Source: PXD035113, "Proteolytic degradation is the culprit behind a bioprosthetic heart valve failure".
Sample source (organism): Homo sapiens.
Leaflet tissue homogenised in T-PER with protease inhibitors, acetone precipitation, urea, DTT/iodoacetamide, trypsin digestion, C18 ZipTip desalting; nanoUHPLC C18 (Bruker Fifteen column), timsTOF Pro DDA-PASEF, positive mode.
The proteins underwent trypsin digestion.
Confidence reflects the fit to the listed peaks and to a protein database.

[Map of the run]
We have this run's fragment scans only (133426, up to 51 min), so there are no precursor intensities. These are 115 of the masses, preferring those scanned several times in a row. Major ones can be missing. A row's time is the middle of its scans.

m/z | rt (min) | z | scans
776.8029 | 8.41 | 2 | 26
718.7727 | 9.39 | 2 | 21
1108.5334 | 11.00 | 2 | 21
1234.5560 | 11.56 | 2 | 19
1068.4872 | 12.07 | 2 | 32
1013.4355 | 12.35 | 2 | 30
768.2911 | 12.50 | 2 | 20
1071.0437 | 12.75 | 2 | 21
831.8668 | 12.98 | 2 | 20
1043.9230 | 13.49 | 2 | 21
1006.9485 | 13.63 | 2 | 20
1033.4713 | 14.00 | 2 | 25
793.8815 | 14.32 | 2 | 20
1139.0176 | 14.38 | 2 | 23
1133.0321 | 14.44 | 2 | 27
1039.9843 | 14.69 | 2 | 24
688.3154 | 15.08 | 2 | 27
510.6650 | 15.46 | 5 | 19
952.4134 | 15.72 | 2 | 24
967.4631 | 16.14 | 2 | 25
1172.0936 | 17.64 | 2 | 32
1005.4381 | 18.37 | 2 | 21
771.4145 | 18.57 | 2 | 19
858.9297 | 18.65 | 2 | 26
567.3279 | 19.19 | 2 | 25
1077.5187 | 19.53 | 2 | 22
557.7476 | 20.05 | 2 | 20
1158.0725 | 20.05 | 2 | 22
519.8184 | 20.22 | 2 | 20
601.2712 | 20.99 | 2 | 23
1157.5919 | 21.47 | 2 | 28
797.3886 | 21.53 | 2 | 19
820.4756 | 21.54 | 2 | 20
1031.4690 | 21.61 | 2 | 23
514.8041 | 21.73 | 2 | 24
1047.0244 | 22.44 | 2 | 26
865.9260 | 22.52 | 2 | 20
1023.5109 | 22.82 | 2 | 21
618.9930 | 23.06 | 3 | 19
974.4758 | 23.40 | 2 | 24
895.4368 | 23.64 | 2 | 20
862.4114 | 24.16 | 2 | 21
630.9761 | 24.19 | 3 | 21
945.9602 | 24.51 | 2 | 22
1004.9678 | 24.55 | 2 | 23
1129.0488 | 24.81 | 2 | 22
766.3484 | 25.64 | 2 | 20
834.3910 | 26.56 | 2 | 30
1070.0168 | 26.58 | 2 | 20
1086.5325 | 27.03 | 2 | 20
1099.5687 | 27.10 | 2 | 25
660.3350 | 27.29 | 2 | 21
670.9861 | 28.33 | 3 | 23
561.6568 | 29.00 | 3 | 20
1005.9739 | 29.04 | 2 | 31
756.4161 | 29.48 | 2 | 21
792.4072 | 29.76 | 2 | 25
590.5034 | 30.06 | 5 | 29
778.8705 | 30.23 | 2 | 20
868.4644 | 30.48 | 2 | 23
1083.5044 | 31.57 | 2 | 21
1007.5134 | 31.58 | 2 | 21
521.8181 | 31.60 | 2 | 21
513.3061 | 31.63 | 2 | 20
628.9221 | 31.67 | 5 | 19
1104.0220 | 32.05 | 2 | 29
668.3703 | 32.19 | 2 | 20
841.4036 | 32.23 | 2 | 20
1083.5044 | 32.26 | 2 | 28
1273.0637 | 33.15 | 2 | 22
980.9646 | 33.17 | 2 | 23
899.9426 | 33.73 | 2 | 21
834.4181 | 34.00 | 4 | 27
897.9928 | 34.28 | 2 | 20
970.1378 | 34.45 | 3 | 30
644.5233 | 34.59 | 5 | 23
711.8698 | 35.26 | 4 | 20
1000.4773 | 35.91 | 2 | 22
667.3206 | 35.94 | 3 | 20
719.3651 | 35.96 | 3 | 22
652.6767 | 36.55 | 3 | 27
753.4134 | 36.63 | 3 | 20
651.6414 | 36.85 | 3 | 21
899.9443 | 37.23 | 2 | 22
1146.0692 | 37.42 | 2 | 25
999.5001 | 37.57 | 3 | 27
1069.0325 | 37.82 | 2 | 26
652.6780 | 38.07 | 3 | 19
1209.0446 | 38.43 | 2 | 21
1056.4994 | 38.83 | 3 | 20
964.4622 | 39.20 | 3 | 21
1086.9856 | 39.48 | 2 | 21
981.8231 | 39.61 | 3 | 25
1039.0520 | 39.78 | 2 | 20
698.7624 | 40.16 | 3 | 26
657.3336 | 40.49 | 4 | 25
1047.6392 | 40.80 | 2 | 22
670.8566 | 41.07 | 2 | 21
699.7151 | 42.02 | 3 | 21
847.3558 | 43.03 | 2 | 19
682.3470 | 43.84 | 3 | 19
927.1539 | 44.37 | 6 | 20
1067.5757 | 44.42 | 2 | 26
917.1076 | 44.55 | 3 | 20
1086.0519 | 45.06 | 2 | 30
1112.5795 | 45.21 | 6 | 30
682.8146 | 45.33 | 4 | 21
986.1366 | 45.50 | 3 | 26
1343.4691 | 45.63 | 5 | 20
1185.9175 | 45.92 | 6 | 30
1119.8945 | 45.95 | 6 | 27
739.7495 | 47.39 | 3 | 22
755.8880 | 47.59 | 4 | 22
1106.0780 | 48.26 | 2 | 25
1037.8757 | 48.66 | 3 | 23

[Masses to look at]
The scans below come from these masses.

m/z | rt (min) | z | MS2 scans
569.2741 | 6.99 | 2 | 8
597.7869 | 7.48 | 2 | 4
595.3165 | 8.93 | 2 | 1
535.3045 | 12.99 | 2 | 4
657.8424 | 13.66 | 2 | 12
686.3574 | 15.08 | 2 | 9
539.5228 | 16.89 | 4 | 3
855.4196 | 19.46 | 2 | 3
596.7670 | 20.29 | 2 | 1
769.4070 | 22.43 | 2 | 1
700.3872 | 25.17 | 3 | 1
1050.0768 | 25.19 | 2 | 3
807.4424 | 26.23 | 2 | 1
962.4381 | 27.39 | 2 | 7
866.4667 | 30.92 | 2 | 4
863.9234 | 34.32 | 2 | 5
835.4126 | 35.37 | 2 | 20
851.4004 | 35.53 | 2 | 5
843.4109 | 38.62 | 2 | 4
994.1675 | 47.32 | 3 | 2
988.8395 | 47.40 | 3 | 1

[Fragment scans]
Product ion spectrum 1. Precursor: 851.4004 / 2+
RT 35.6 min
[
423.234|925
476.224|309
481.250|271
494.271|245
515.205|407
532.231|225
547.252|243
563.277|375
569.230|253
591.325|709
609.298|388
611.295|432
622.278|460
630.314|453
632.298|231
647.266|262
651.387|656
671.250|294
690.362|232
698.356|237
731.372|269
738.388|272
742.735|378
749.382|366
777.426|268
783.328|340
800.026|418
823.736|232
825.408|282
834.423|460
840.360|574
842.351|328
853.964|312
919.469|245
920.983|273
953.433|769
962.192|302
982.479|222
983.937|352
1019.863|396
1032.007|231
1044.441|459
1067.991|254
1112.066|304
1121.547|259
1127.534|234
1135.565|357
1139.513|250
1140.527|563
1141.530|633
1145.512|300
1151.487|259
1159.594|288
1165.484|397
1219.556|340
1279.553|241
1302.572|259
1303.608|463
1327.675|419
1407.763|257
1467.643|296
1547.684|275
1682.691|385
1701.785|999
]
Peaks accounted for: none made
Assignment: unassigned

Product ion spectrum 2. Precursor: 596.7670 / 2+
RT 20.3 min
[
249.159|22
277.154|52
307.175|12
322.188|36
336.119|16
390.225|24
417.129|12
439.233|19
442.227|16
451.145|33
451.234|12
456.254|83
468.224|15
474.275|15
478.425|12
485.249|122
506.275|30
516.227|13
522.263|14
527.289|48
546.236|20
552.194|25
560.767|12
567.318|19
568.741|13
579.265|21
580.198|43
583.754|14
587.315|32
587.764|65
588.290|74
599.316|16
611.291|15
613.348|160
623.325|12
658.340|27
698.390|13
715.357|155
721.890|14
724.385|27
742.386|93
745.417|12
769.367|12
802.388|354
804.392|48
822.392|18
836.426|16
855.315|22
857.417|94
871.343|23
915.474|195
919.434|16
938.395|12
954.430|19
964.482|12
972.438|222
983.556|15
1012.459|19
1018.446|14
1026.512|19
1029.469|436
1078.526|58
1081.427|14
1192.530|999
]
Peaks accounted for: 322.188 = y2, 485.249 = y3, 613.348 = y4, 307.175 = y4++, 742.386 = y5, 857.417 = y6, 972.438 = y7, 1029.469 = y8, 336.119 = b3, 451.145 = b4, 580.198 = b5, 871.343 = b7, 468.224 = y3-NH3, 724.385 = y5-H2O, 954.430 = y7-H2O, 552.194 = a5, 587.764 = parent-H2O++, 1192.530 = parent, 439.233 = internal KYF
Assignment: YGDDEKYFR
Confidence in the match: firm, 99%
Also possible: n/a

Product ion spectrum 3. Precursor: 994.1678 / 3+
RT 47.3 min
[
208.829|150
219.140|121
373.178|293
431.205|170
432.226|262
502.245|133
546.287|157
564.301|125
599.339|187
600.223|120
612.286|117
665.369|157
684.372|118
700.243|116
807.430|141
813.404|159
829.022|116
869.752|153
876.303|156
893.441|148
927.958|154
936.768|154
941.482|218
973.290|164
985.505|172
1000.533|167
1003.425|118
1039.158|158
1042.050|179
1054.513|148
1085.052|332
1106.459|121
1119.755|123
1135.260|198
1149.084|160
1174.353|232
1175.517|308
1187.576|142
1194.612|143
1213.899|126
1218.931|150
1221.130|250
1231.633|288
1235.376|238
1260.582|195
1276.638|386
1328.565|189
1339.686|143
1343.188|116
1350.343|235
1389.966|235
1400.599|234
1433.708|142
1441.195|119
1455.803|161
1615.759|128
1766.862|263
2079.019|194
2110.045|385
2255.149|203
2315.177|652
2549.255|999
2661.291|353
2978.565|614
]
Peaks accounted for: 431.205 = y3, 1054.513 = y8, 1328.565 = y10, 927.958 = y16++, 2315.177 = y20, 1231.633 = y21++, 2549.255 = y22, 1441.195 = y25++, 432.226 = b4, 813.404 = b7, 1766.862 = y15-NH3, 1149.084 = y20-H2O++
Assignment: VGFQSFFSLIAGLTIAC(+57.02)NDYFVVHM(+15.99)K
Confidence in the match: good, 90%
Also possible: n/a

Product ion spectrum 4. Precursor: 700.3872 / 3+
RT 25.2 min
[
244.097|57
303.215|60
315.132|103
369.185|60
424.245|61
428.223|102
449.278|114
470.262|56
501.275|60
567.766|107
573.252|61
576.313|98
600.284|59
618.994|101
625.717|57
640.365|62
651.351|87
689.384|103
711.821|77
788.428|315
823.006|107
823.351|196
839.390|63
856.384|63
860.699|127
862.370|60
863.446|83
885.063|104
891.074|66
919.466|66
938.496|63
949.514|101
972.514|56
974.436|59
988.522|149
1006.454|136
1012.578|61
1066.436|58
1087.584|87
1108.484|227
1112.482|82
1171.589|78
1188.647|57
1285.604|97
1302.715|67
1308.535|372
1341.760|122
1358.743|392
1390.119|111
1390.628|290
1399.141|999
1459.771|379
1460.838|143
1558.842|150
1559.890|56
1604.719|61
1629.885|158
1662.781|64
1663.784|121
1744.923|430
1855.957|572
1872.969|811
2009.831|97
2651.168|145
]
Peaks accounted for: 303.215 = y2, 576.313 = y5, 689.384 = y6, 988.522 = y9, 1087.584 = y10, 1188.647 = y11, 651.351 = y12++, 1358.743 = y13, 1459.771 = y14, 1558.842 = y15, 1629.885 = y16, 1744.923 = y17, 1872.969 = y18, 470.262 = b4, 640.365 = b6, 1012.578 = b10, 1171.589 = y11-NH3, 1855.957 = y18-NH3, 315.132 = internal QDA
Assignment: LIQDAVTGLTVNGQITGDKR
Confidence in the match: firm, 99%
Also possible: n/a

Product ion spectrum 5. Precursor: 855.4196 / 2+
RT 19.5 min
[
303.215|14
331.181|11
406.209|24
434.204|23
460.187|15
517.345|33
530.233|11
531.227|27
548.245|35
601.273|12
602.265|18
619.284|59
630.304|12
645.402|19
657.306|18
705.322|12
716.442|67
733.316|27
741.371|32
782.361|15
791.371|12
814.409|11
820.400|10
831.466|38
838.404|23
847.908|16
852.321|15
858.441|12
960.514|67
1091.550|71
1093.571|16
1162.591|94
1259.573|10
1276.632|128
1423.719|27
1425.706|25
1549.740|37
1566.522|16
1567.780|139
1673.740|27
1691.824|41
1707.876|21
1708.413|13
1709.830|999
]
Peaks accounted for: 303.215 = y2, 517.345 = y4, 645.402 = y5, 716.442 = y6, 831.466 = y7, 960.514 = y8, 1091.550 = y9, 1162.591 = y10, 1276.632 = y11, 1423.719 = y12, 434.204 = b5, 548.245 = b6, 619.284 = b7, 782.361 = b15++, 630.304 = y11-NH3++, 1549.740 = y14-H2O, 530.233 = b6-H2O, 531.227 = b6-NH3, 601.273 = b7-H2O, 602.265 = b7-NH3, 406.209 = a5, 1709.830 = parent
Assignment: AASGFNAMEDAQTLRK
Confidence in the match: firm, 99%
Also possible: n/a

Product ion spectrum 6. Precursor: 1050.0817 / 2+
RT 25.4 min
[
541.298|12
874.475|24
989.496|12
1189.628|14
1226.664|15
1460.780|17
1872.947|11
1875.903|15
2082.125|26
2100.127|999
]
Peaks accounted for: 874.475 = y8, 1872.947 = y18, 541.298 = b5
Assignment: LIQDAVTGLTVNGQITGDKR
Confidence in the match: tentative, 60%
Also possible: another sequence or form [tentative, 40%]

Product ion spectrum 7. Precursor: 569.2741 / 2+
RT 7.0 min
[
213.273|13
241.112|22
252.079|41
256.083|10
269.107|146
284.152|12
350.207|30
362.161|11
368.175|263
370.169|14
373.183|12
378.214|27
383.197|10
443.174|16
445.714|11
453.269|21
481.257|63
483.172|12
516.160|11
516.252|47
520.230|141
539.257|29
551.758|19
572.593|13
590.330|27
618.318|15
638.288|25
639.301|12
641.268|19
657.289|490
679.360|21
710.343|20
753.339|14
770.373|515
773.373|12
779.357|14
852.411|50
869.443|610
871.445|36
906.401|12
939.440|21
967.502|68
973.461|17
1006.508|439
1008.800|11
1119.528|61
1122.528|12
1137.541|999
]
Peaks accounted for: 520.230 = y4, 657.289 = y5, 770.373 = y6, 869.443 = y7, 1006.508 = y8, 269.107 = b2, 368.175 = b3, 481.257 = b4, 618.318 = b5, 906.401 = b7, 753.339 = y6-NH3, 852.411 = y7-NH3, 241.112 = a2, 1137.541 = parent
Assignment: MHVLHC(+57.02)QGR
Confidence in the match: firm, 99%
Also possible: n/a

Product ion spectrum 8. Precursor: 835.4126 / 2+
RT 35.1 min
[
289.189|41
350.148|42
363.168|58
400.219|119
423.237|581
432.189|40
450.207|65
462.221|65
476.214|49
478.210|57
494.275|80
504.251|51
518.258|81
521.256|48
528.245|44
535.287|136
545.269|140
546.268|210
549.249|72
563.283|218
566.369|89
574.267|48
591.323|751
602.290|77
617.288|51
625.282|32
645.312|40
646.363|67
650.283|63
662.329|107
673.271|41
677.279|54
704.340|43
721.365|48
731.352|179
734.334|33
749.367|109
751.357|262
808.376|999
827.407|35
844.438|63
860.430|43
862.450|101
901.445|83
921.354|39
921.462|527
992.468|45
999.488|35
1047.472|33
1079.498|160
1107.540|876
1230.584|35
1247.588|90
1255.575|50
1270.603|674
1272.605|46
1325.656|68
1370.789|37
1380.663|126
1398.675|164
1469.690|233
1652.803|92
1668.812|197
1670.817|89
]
Peaks accounted for: 423.237 = y4, 494.275 = y5, 591.323 = y6, 751.357 = y7, 808.376 = y8, 921.462 = y9, 1107.540 = y10, 1270.603 = y11, 1398.675 = y12, 1469.690 = y13, 400.219 = b4, 563.283 = b5, 749.367 = b6, 862.450 = b7, 1079.498 = b9, 1247.588 = b11, 545.269 = b5-H2O, 731.352 = b6-H2O, 844.438 = b7-H2O, 535.287 = a5, 721.365 = a6, 350.148 = internal YW, 363.168 = internal AQY, 478.210 = internal QYW, 549.249 = internal AQYW
Assignment: SIAQYWLGC(+57.02)PAPGHL
Confidence in the match: firm, 99%
Also possible: n/a

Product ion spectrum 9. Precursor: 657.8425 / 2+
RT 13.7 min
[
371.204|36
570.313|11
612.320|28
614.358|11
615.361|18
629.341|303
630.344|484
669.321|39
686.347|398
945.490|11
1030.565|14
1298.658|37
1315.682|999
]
Peaks accounted for: 629.341 = y5, 371.204 = b3, 686.347 = b6, 612.320 = y5-NH3, 669.321 = b6-NH3
Assignment: RVDTVDPPYPR
Confidence in the match: tentative, 60%
Also possible: another sequence or form [tentative, 40%]

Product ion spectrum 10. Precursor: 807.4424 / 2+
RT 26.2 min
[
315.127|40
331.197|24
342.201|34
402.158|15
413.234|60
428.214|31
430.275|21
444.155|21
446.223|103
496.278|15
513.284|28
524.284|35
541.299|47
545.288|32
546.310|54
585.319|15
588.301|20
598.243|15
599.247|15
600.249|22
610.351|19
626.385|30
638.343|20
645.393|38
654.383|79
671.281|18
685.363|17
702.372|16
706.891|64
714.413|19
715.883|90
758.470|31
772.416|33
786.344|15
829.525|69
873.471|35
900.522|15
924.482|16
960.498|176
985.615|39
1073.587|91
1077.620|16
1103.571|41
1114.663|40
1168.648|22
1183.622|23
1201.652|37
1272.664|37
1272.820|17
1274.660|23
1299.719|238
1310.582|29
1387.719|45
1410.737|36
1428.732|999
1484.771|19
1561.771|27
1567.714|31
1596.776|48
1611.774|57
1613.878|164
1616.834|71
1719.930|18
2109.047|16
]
Peaks accounted for: 331.197 = y3, 446.223 = y4, 545.288 = y5, 772.416 = y8, 873.471 = y9, 960.498 = y10, 1073.587 = y11, 1201.652 = y12, 1272.664 = y13, 1387.719 = y14, 342.201 = b3, 413.234 = b4, 541.299 = b5, 654.383 = b6, 1168.648 = b12, 428.214 = y4-H2O, 1183.622 = y12-H2O, 685.363 = y14-H2O++, 626.385 = a6, 1613.878 = parent, 315.127 = internal DAQ
Assignment: LLDAQLSTGGIVDPSK
Confidence in the match: firm, 99%
Also possible: n/a

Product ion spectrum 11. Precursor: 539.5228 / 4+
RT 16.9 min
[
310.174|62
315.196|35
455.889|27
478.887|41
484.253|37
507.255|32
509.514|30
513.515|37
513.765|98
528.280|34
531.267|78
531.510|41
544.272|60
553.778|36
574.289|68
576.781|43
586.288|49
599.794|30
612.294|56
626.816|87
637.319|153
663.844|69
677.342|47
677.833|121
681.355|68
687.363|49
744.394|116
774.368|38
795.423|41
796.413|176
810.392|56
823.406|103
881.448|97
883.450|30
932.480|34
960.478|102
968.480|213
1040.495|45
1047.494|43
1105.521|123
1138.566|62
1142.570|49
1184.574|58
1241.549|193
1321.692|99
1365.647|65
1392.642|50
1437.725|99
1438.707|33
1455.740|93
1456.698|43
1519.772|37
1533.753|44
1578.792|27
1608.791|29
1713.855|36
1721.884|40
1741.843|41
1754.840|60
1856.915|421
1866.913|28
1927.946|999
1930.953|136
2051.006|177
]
Peaks accounted for: 310.174 = y2, 574.289 = y4, 687.363 = y5, 744.394 = y6, 881.448 = y7, 968.480 = y8, 1105.521 = y9, 626.816 = y10++, 677.342 = y11++, 1856.915 = y15, 1927.946 = y16, 544.272 = y9-H2O++
Assignment: NLASRPYTFHSHGITYYK
Confidence in the match: firm, 99%
Also possible: n/a

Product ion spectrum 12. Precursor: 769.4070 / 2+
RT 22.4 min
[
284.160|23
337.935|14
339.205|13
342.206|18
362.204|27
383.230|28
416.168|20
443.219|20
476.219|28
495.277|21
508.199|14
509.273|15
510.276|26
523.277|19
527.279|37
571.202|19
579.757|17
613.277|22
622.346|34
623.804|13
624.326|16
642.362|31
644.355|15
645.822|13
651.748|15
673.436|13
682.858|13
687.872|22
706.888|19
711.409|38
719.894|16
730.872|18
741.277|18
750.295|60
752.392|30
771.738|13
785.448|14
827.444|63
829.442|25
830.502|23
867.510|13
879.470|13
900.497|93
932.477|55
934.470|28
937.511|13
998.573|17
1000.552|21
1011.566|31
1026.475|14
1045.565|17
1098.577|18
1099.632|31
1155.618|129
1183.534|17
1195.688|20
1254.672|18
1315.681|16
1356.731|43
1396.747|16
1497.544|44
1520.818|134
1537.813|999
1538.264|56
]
Peaks accounted for: 362.204 = y3, 1026.475 = y8, 932.477 = b7, 1045.565 = b8, 523.277 = b8++, 645.822 = b10++, 476.219 = y4-NH3
Assignment: LLREYQELMNTK
Confidence in the match: good, 90%
Also possible: n/a

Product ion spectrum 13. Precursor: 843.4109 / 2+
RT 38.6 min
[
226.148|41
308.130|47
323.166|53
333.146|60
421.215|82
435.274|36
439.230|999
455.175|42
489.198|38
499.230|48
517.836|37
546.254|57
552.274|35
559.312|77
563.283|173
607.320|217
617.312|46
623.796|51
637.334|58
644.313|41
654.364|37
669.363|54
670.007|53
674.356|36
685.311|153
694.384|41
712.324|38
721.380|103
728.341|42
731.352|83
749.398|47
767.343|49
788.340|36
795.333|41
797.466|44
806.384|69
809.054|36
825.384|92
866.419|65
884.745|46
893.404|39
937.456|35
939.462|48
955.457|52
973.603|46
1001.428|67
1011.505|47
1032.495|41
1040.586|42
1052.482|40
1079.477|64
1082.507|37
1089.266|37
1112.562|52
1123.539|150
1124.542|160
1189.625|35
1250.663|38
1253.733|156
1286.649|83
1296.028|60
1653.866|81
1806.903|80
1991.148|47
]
Peaks accounted for: 439.230 = y4, 607.320 = y6, 767.343 = y7, 937.456 = y9, 1123.539 = y10, 563.283 = b5, 546.254 = b5-NH3, 731.352 = b6-H2O, 1124.542 = y10 isotope
Assignment: SIAQYWLGC(+57.02)PAP(+15.99)GHL
Confidence in the match: tentative, 40%
Also possible: another sequence or form [tentative, 60%]

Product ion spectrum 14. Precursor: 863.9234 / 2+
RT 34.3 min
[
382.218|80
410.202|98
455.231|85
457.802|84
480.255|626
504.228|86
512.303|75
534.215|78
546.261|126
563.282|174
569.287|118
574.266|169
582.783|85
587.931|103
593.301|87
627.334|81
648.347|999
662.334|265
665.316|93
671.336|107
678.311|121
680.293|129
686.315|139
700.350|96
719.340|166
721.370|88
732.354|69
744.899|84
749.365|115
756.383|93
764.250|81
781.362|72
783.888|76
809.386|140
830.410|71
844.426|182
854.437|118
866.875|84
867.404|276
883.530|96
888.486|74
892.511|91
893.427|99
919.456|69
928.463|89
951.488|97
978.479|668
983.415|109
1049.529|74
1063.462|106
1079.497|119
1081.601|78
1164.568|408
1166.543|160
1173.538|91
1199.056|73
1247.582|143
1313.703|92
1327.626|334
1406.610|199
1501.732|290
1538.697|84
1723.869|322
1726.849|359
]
Peaks accounted for: 480.255 = y4, 648.347 = y6, 978.479 = y9, 1164.568 = y10, 582.783 = y10++, 1327.626 = y11, 563.282 = b5, 749.365 = b6, 919.456 = b8, 1079.497 = b9, 1247.582 = b11, 546.261 = b5-NH3, 844.426 = b7-H2O, 721.370 = a6
Assignment: SIAQYWLGC(+57.02)PAPGH(+57.02)L
Confidence in the match: speculative, 35%
Also possible: another sequence or form [fair, 65%]

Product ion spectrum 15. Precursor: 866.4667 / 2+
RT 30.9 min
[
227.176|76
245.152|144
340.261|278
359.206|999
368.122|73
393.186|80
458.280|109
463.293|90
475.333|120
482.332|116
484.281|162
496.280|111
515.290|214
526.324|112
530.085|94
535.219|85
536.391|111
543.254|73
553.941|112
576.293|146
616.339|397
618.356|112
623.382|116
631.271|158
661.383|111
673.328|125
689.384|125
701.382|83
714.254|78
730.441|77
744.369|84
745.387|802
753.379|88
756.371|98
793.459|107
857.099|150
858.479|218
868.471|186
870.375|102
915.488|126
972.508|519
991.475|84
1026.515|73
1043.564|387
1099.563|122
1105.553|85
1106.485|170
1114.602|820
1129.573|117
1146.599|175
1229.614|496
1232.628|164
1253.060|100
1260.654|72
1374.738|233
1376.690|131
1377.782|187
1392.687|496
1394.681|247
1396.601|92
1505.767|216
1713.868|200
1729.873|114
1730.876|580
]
Peaks accounted for: none made
Assignment: none found

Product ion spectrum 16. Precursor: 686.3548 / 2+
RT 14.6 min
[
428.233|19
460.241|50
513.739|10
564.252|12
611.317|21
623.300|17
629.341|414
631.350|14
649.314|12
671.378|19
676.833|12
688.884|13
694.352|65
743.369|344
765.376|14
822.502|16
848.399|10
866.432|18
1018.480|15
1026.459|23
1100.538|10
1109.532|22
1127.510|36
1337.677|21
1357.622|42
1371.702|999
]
Peaks accounted for: 629.341 = y5, 428.233 = b3, 743.369 = b6, 1100.538 = b9, 611.317 = b5-NH3, 460.241 = b8-H2O++, 1371.702 = parent
Assignment: (+57.02)-RVDTVDPPYPR
Confidence in the match: speculative, 15%
Also possible: RVD(+57.02)TVDPPYPR [speculative, 10%]; another sequence or form [fair, 75%]
The doubt is over which residue is modified.

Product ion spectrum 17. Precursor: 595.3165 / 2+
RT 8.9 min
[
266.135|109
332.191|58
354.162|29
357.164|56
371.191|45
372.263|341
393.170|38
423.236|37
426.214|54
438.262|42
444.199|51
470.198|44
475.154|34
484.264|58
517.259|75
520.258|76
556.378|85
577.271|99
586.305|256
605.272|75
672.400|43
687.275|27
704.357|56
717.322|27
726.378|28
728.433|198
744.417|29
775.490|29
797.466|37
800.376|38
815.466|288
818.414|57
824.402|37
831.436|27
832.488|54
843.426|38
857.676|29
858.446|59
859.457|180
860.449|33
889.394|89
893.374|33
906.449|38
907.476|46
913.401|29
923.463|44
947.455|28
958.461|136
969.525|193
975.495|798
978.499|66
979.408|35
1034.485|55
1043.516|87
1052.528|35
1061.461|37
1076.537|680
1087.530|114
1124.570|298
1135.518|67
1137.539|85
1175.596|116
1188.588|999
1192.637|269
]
Peaks accounted for: 372.263 = y3, 556.378 = y5, 728.433 = y7, 815.466 = y8, 975.495 = y9, 1076.537 = y10, 1043.516 = b10, 797.466 = y8-H2O, 958.461 = y9-NH3, 357.164 = b3-H2O, 444.199 = b4-H2O, 687.275 = b7-H2O, 800.376 = b8-H2O, 586.305 = parent-H2O++
Assignment: ITC(+57.02)SGDALPKK
Confidence in the match: firm, 99%
Also possible: n/a

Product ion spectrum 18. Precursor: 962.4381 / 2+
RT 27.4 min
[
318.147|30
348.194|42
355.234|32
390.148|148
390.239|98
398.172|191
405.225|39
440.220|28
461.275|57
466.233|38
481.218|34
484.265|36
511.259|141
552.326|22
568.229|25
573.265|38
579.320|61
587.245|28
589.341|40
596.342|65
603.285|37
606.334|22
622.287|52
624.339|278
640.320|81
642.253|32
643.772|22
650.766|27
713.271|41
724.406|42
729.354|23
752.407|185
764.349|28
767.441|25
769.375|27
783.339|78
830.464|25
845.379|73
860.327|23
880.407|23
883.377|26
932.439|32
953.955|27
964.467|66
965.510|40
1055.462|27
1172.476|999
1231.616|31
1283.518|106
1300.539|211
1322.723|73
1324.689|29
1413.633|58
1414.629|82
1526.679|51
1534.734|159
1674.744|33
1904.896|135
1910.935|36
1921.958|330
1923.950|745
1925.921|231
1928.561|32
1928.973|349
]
Peaks accounted for: 390.148 = y3, 713.271 = y6, 860.327 = y7, 1172.476 = y10, 1300.539 = y11, 650.766 = y11++, 1413.633 = y12, 1526.679 = y13, 845.379 = y14++, 398.172 = b3, 511.259 = b4, 624.339 = b5, 752.407 = b6, 1534.734 = b13, 1283.518 = y11-NH3, 642.253 = y11-NH3++, 606.334 = b5-H2O, 596.342 = a5, 724.406 = a6, 348.194 = internal AYL, 355.234 = internal LLQ, 390.239 = internal YLL, 461.275 = internal AYLL, 1414.629 = y12 isotope
Assignment: YAYLLQPSQFHGEPC(+57.02)N
Confidence in the match: firm, 99%
Also possible: n/a

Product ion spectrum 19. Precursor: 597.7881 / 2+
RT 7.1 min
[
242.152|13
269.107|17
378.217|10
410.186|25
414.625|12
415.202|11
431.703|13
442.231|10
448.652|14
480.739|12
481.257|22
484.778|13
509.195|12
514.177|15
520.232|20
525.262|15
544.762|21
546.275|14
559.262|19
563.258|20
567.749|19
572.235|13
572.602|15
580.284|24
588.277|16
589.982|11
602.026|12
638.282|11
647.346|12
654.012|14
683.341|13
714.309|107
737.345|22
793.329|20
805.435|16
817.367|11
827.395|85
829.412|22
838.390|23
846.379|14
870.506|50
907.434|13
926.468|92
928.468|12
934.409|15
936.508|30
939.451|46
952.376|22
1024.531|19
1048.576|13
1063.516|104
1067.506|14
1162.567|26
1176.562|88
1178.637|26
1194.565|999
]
Against scan 7, this peptide measures about 57.03 Da heavier. The peaks in common include that scan's b2, b4 and y4. Moved by the same mass: that scan's y5 to 714.309, y6 to 827.395, y7 to 926.468, y8 to 1063.516.
Peaks accounted for: 520.232 = y4, 714.309 = y5, 827.395 = y6, 926.468 = y7, 1063.516 = y8, 269.107 = b2, 481.257 = b4, 817.367 = b6-H2O, 1194.565 = parent
Assignment: MHVLH(+57.02)C(+57.02)QGR
Confidence in the match: good, 90%
Also possible: n/a

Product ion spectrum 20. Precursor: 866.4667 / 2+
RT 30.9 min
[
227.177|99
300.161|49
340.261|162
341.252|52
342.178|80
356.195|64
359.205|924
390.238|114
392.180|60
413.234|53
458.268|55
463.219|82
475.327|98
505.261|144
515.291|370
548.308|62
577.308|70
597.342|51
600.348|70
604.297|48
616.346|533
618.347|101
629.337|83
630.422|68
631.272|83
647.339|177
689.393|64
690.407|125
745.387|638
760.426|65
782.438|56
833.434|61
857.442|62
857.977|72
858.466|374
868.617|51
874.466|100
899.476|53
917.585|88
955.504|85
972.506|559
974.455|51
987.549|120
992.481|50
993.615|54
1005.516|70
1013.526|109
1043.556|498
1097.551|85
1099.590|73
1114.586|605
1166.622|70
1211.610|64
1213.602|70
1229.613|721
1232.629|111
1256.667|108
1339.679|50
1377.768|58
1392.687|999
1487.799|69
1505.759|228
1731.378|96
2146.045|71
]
Peaks accounted for: none made
Assignment: no peptide assigned

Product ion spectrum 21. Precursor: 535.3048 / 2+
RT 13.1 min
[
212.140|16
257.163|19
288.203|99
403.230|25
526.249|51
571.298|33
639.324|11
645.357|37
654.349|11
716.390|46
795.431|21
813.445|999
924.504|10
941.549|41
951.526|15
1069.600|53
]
Peaks accounted for: 288.203 = y2, 403.230 = y3, 645.357 = y5, 716.390 = y6, 813.445 = y7, 941.549 = y8, 257.163 = b2, 795.431 = y7-H2O, 924.504 = y8-NH3, 1069.600 = parent, 526.249 = internal PALED
Assignment: (+57.02)-AKPALEDLR
Confidence in the match: fair, 80%
Also possible: AK(+57.02)PALEDLR [speculative, 5%]; another sequence or form [speculative, 15%]
The doubt is over which residue is modified.

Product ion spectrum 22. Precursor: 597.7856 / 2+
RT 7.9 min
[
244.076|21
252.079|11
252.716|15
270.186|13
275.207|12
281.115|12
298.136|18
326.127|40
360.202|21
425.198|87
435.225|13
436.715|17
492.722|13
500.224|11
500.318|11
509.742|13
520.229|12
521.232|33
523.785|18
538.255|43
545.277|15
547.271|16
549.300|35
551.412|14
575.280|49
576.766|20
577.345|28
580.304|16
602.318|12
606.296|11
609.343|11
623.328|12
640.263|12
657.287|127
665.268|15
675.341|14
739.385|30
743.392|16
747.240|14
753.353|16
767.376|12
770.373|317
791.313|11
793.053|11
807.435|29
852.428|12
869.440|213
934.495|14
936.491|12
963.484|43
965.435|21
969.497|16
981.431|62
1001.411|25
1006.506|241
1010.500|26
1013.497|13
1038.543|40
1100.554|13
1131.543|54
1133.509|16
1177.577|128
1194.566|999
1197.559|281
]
Compared with scan 7, the neutral mass is about 57.02 Da heavier. Shared peaks include scan 7's y4, y5, y6, y7 and y8. Moved by the same mass: that scan's b2 to 326.127, b3 to 425.198, b5 to 675.341.
Peaks accounted for: 360.202 = y3, 520.229 = y4, 657.287 = y5, 770.373 = y6, 869.440 = y7, 435.225 = y7++, 1006.506 = y8, 326.127 = b2, 425.198 = b3, 675.341 = b5, 640.263 = y5-NH3, 753.353 = y6-NH3, 852.428 = y7-NH3, 298.136 = a2, 1194.566 = parent
Assignment: (+57.02)-MHVLHC(+57.02)QGR
Confidence in the match: fair, 70%
Also possible: M(+57.02)HVLHC(+57.02)QGR [speculative, 20%]; another sequence or form [speculative, 10%]
The doubt is over which residue is modified.

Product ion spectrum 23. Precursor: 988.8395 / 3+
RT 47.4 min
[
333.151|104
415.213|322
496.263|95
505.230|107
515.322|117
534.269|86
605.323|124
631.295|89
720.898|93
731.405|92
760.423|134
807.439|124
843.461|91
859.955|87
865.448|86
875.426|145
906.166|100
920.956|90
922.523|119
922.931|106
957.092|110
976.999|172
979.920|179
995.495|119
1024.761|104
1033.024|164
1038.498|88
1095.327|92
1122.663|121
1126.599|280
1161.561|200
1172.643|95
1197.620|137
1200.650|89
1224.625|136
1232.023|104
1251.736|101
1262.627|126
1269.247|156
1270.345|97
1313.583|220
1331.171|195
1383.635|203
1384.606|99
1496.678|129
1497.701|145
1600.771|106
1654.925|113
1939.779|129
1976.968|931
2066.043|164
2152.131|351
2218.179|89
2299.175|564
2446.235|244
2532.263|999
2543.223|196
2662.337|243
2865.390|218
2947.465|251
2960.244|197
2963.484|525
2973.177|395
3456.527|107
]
Peaks accounted for: 415.213 = y3, 760.423 = y6, 1038.498 = y8, 1383.635 = y11, 1496.678 = y12, 1033.024 = y18++, 2152.131 = y19, 2299.175 = y20, 2446.235 = y21, 1331.171 = y23++, 2865.390 = y25, 1126.599 = b10, 1197.620 = b11, 875.426 = y15-H2O++, 995.495 = b9-H2O, 2532.263 = b23-H2O
Assignment: VGFQSFFSLIAGLTIAC(+57.02)NDYFVVHMK
Confidence in the match: good, 90%
Also possible: n/a

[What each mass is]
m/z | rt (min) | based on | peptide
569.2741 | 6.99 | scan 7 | MHVLHC(+57.02)QGR
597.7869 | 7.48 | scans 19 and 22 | MHVLH(+57.02)C(+57.02)QGR
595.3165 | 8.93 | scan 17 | ITC(+57.02)SGDALPKK
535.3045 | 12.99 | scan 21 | (+57.02)-AKPALEDLR (site uncertain)
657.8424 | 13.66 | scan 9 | RVDTVDPPYPR (uncertain)
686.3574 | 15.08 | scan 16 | (+57.02)-RVDTVDPPYPR (only a guess)
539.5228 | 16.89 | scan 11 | NLASRPYTFHSHGITYYK
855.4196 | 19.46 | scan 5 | AASGFNAMEDAQTLRK
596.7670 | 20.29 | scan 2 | YGDDEKYFR
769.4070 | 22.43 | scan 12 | LLREYQELMNTK
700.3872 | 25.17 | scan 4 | LIQDAVTGLTVNGQITGDKR
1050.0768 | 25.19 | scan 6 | LIQDAVTGLTVNGQITGDKR (uncertain)
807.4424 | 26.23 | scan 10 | LLDAQLSTGGIVDPSK
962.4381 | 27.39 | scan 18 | YAYLLQPSQFHGEPC(+57.02)N
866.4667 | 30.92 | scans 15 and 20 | unknown
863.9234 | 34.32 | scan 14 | SIAQYWLGC(+57.02)PAPGH(+57.02)L (only a guess)
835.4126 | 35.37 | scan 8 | SIAQYWLGC(+57.02)PAPGHL
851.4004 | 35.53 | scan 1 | unknown
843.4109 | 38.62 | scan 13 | SIAQYWLGC(+57.02)PAP(+15.99)GHL (only a guess)
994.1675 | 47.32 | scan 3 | VGFQSFFSLIAGLTIAC(+57.02)NDYFVVHM(+15.99)K
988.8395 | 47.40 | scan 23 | VGFQSFFSLIAGLTIAC(+57.02)NDYFVVHMK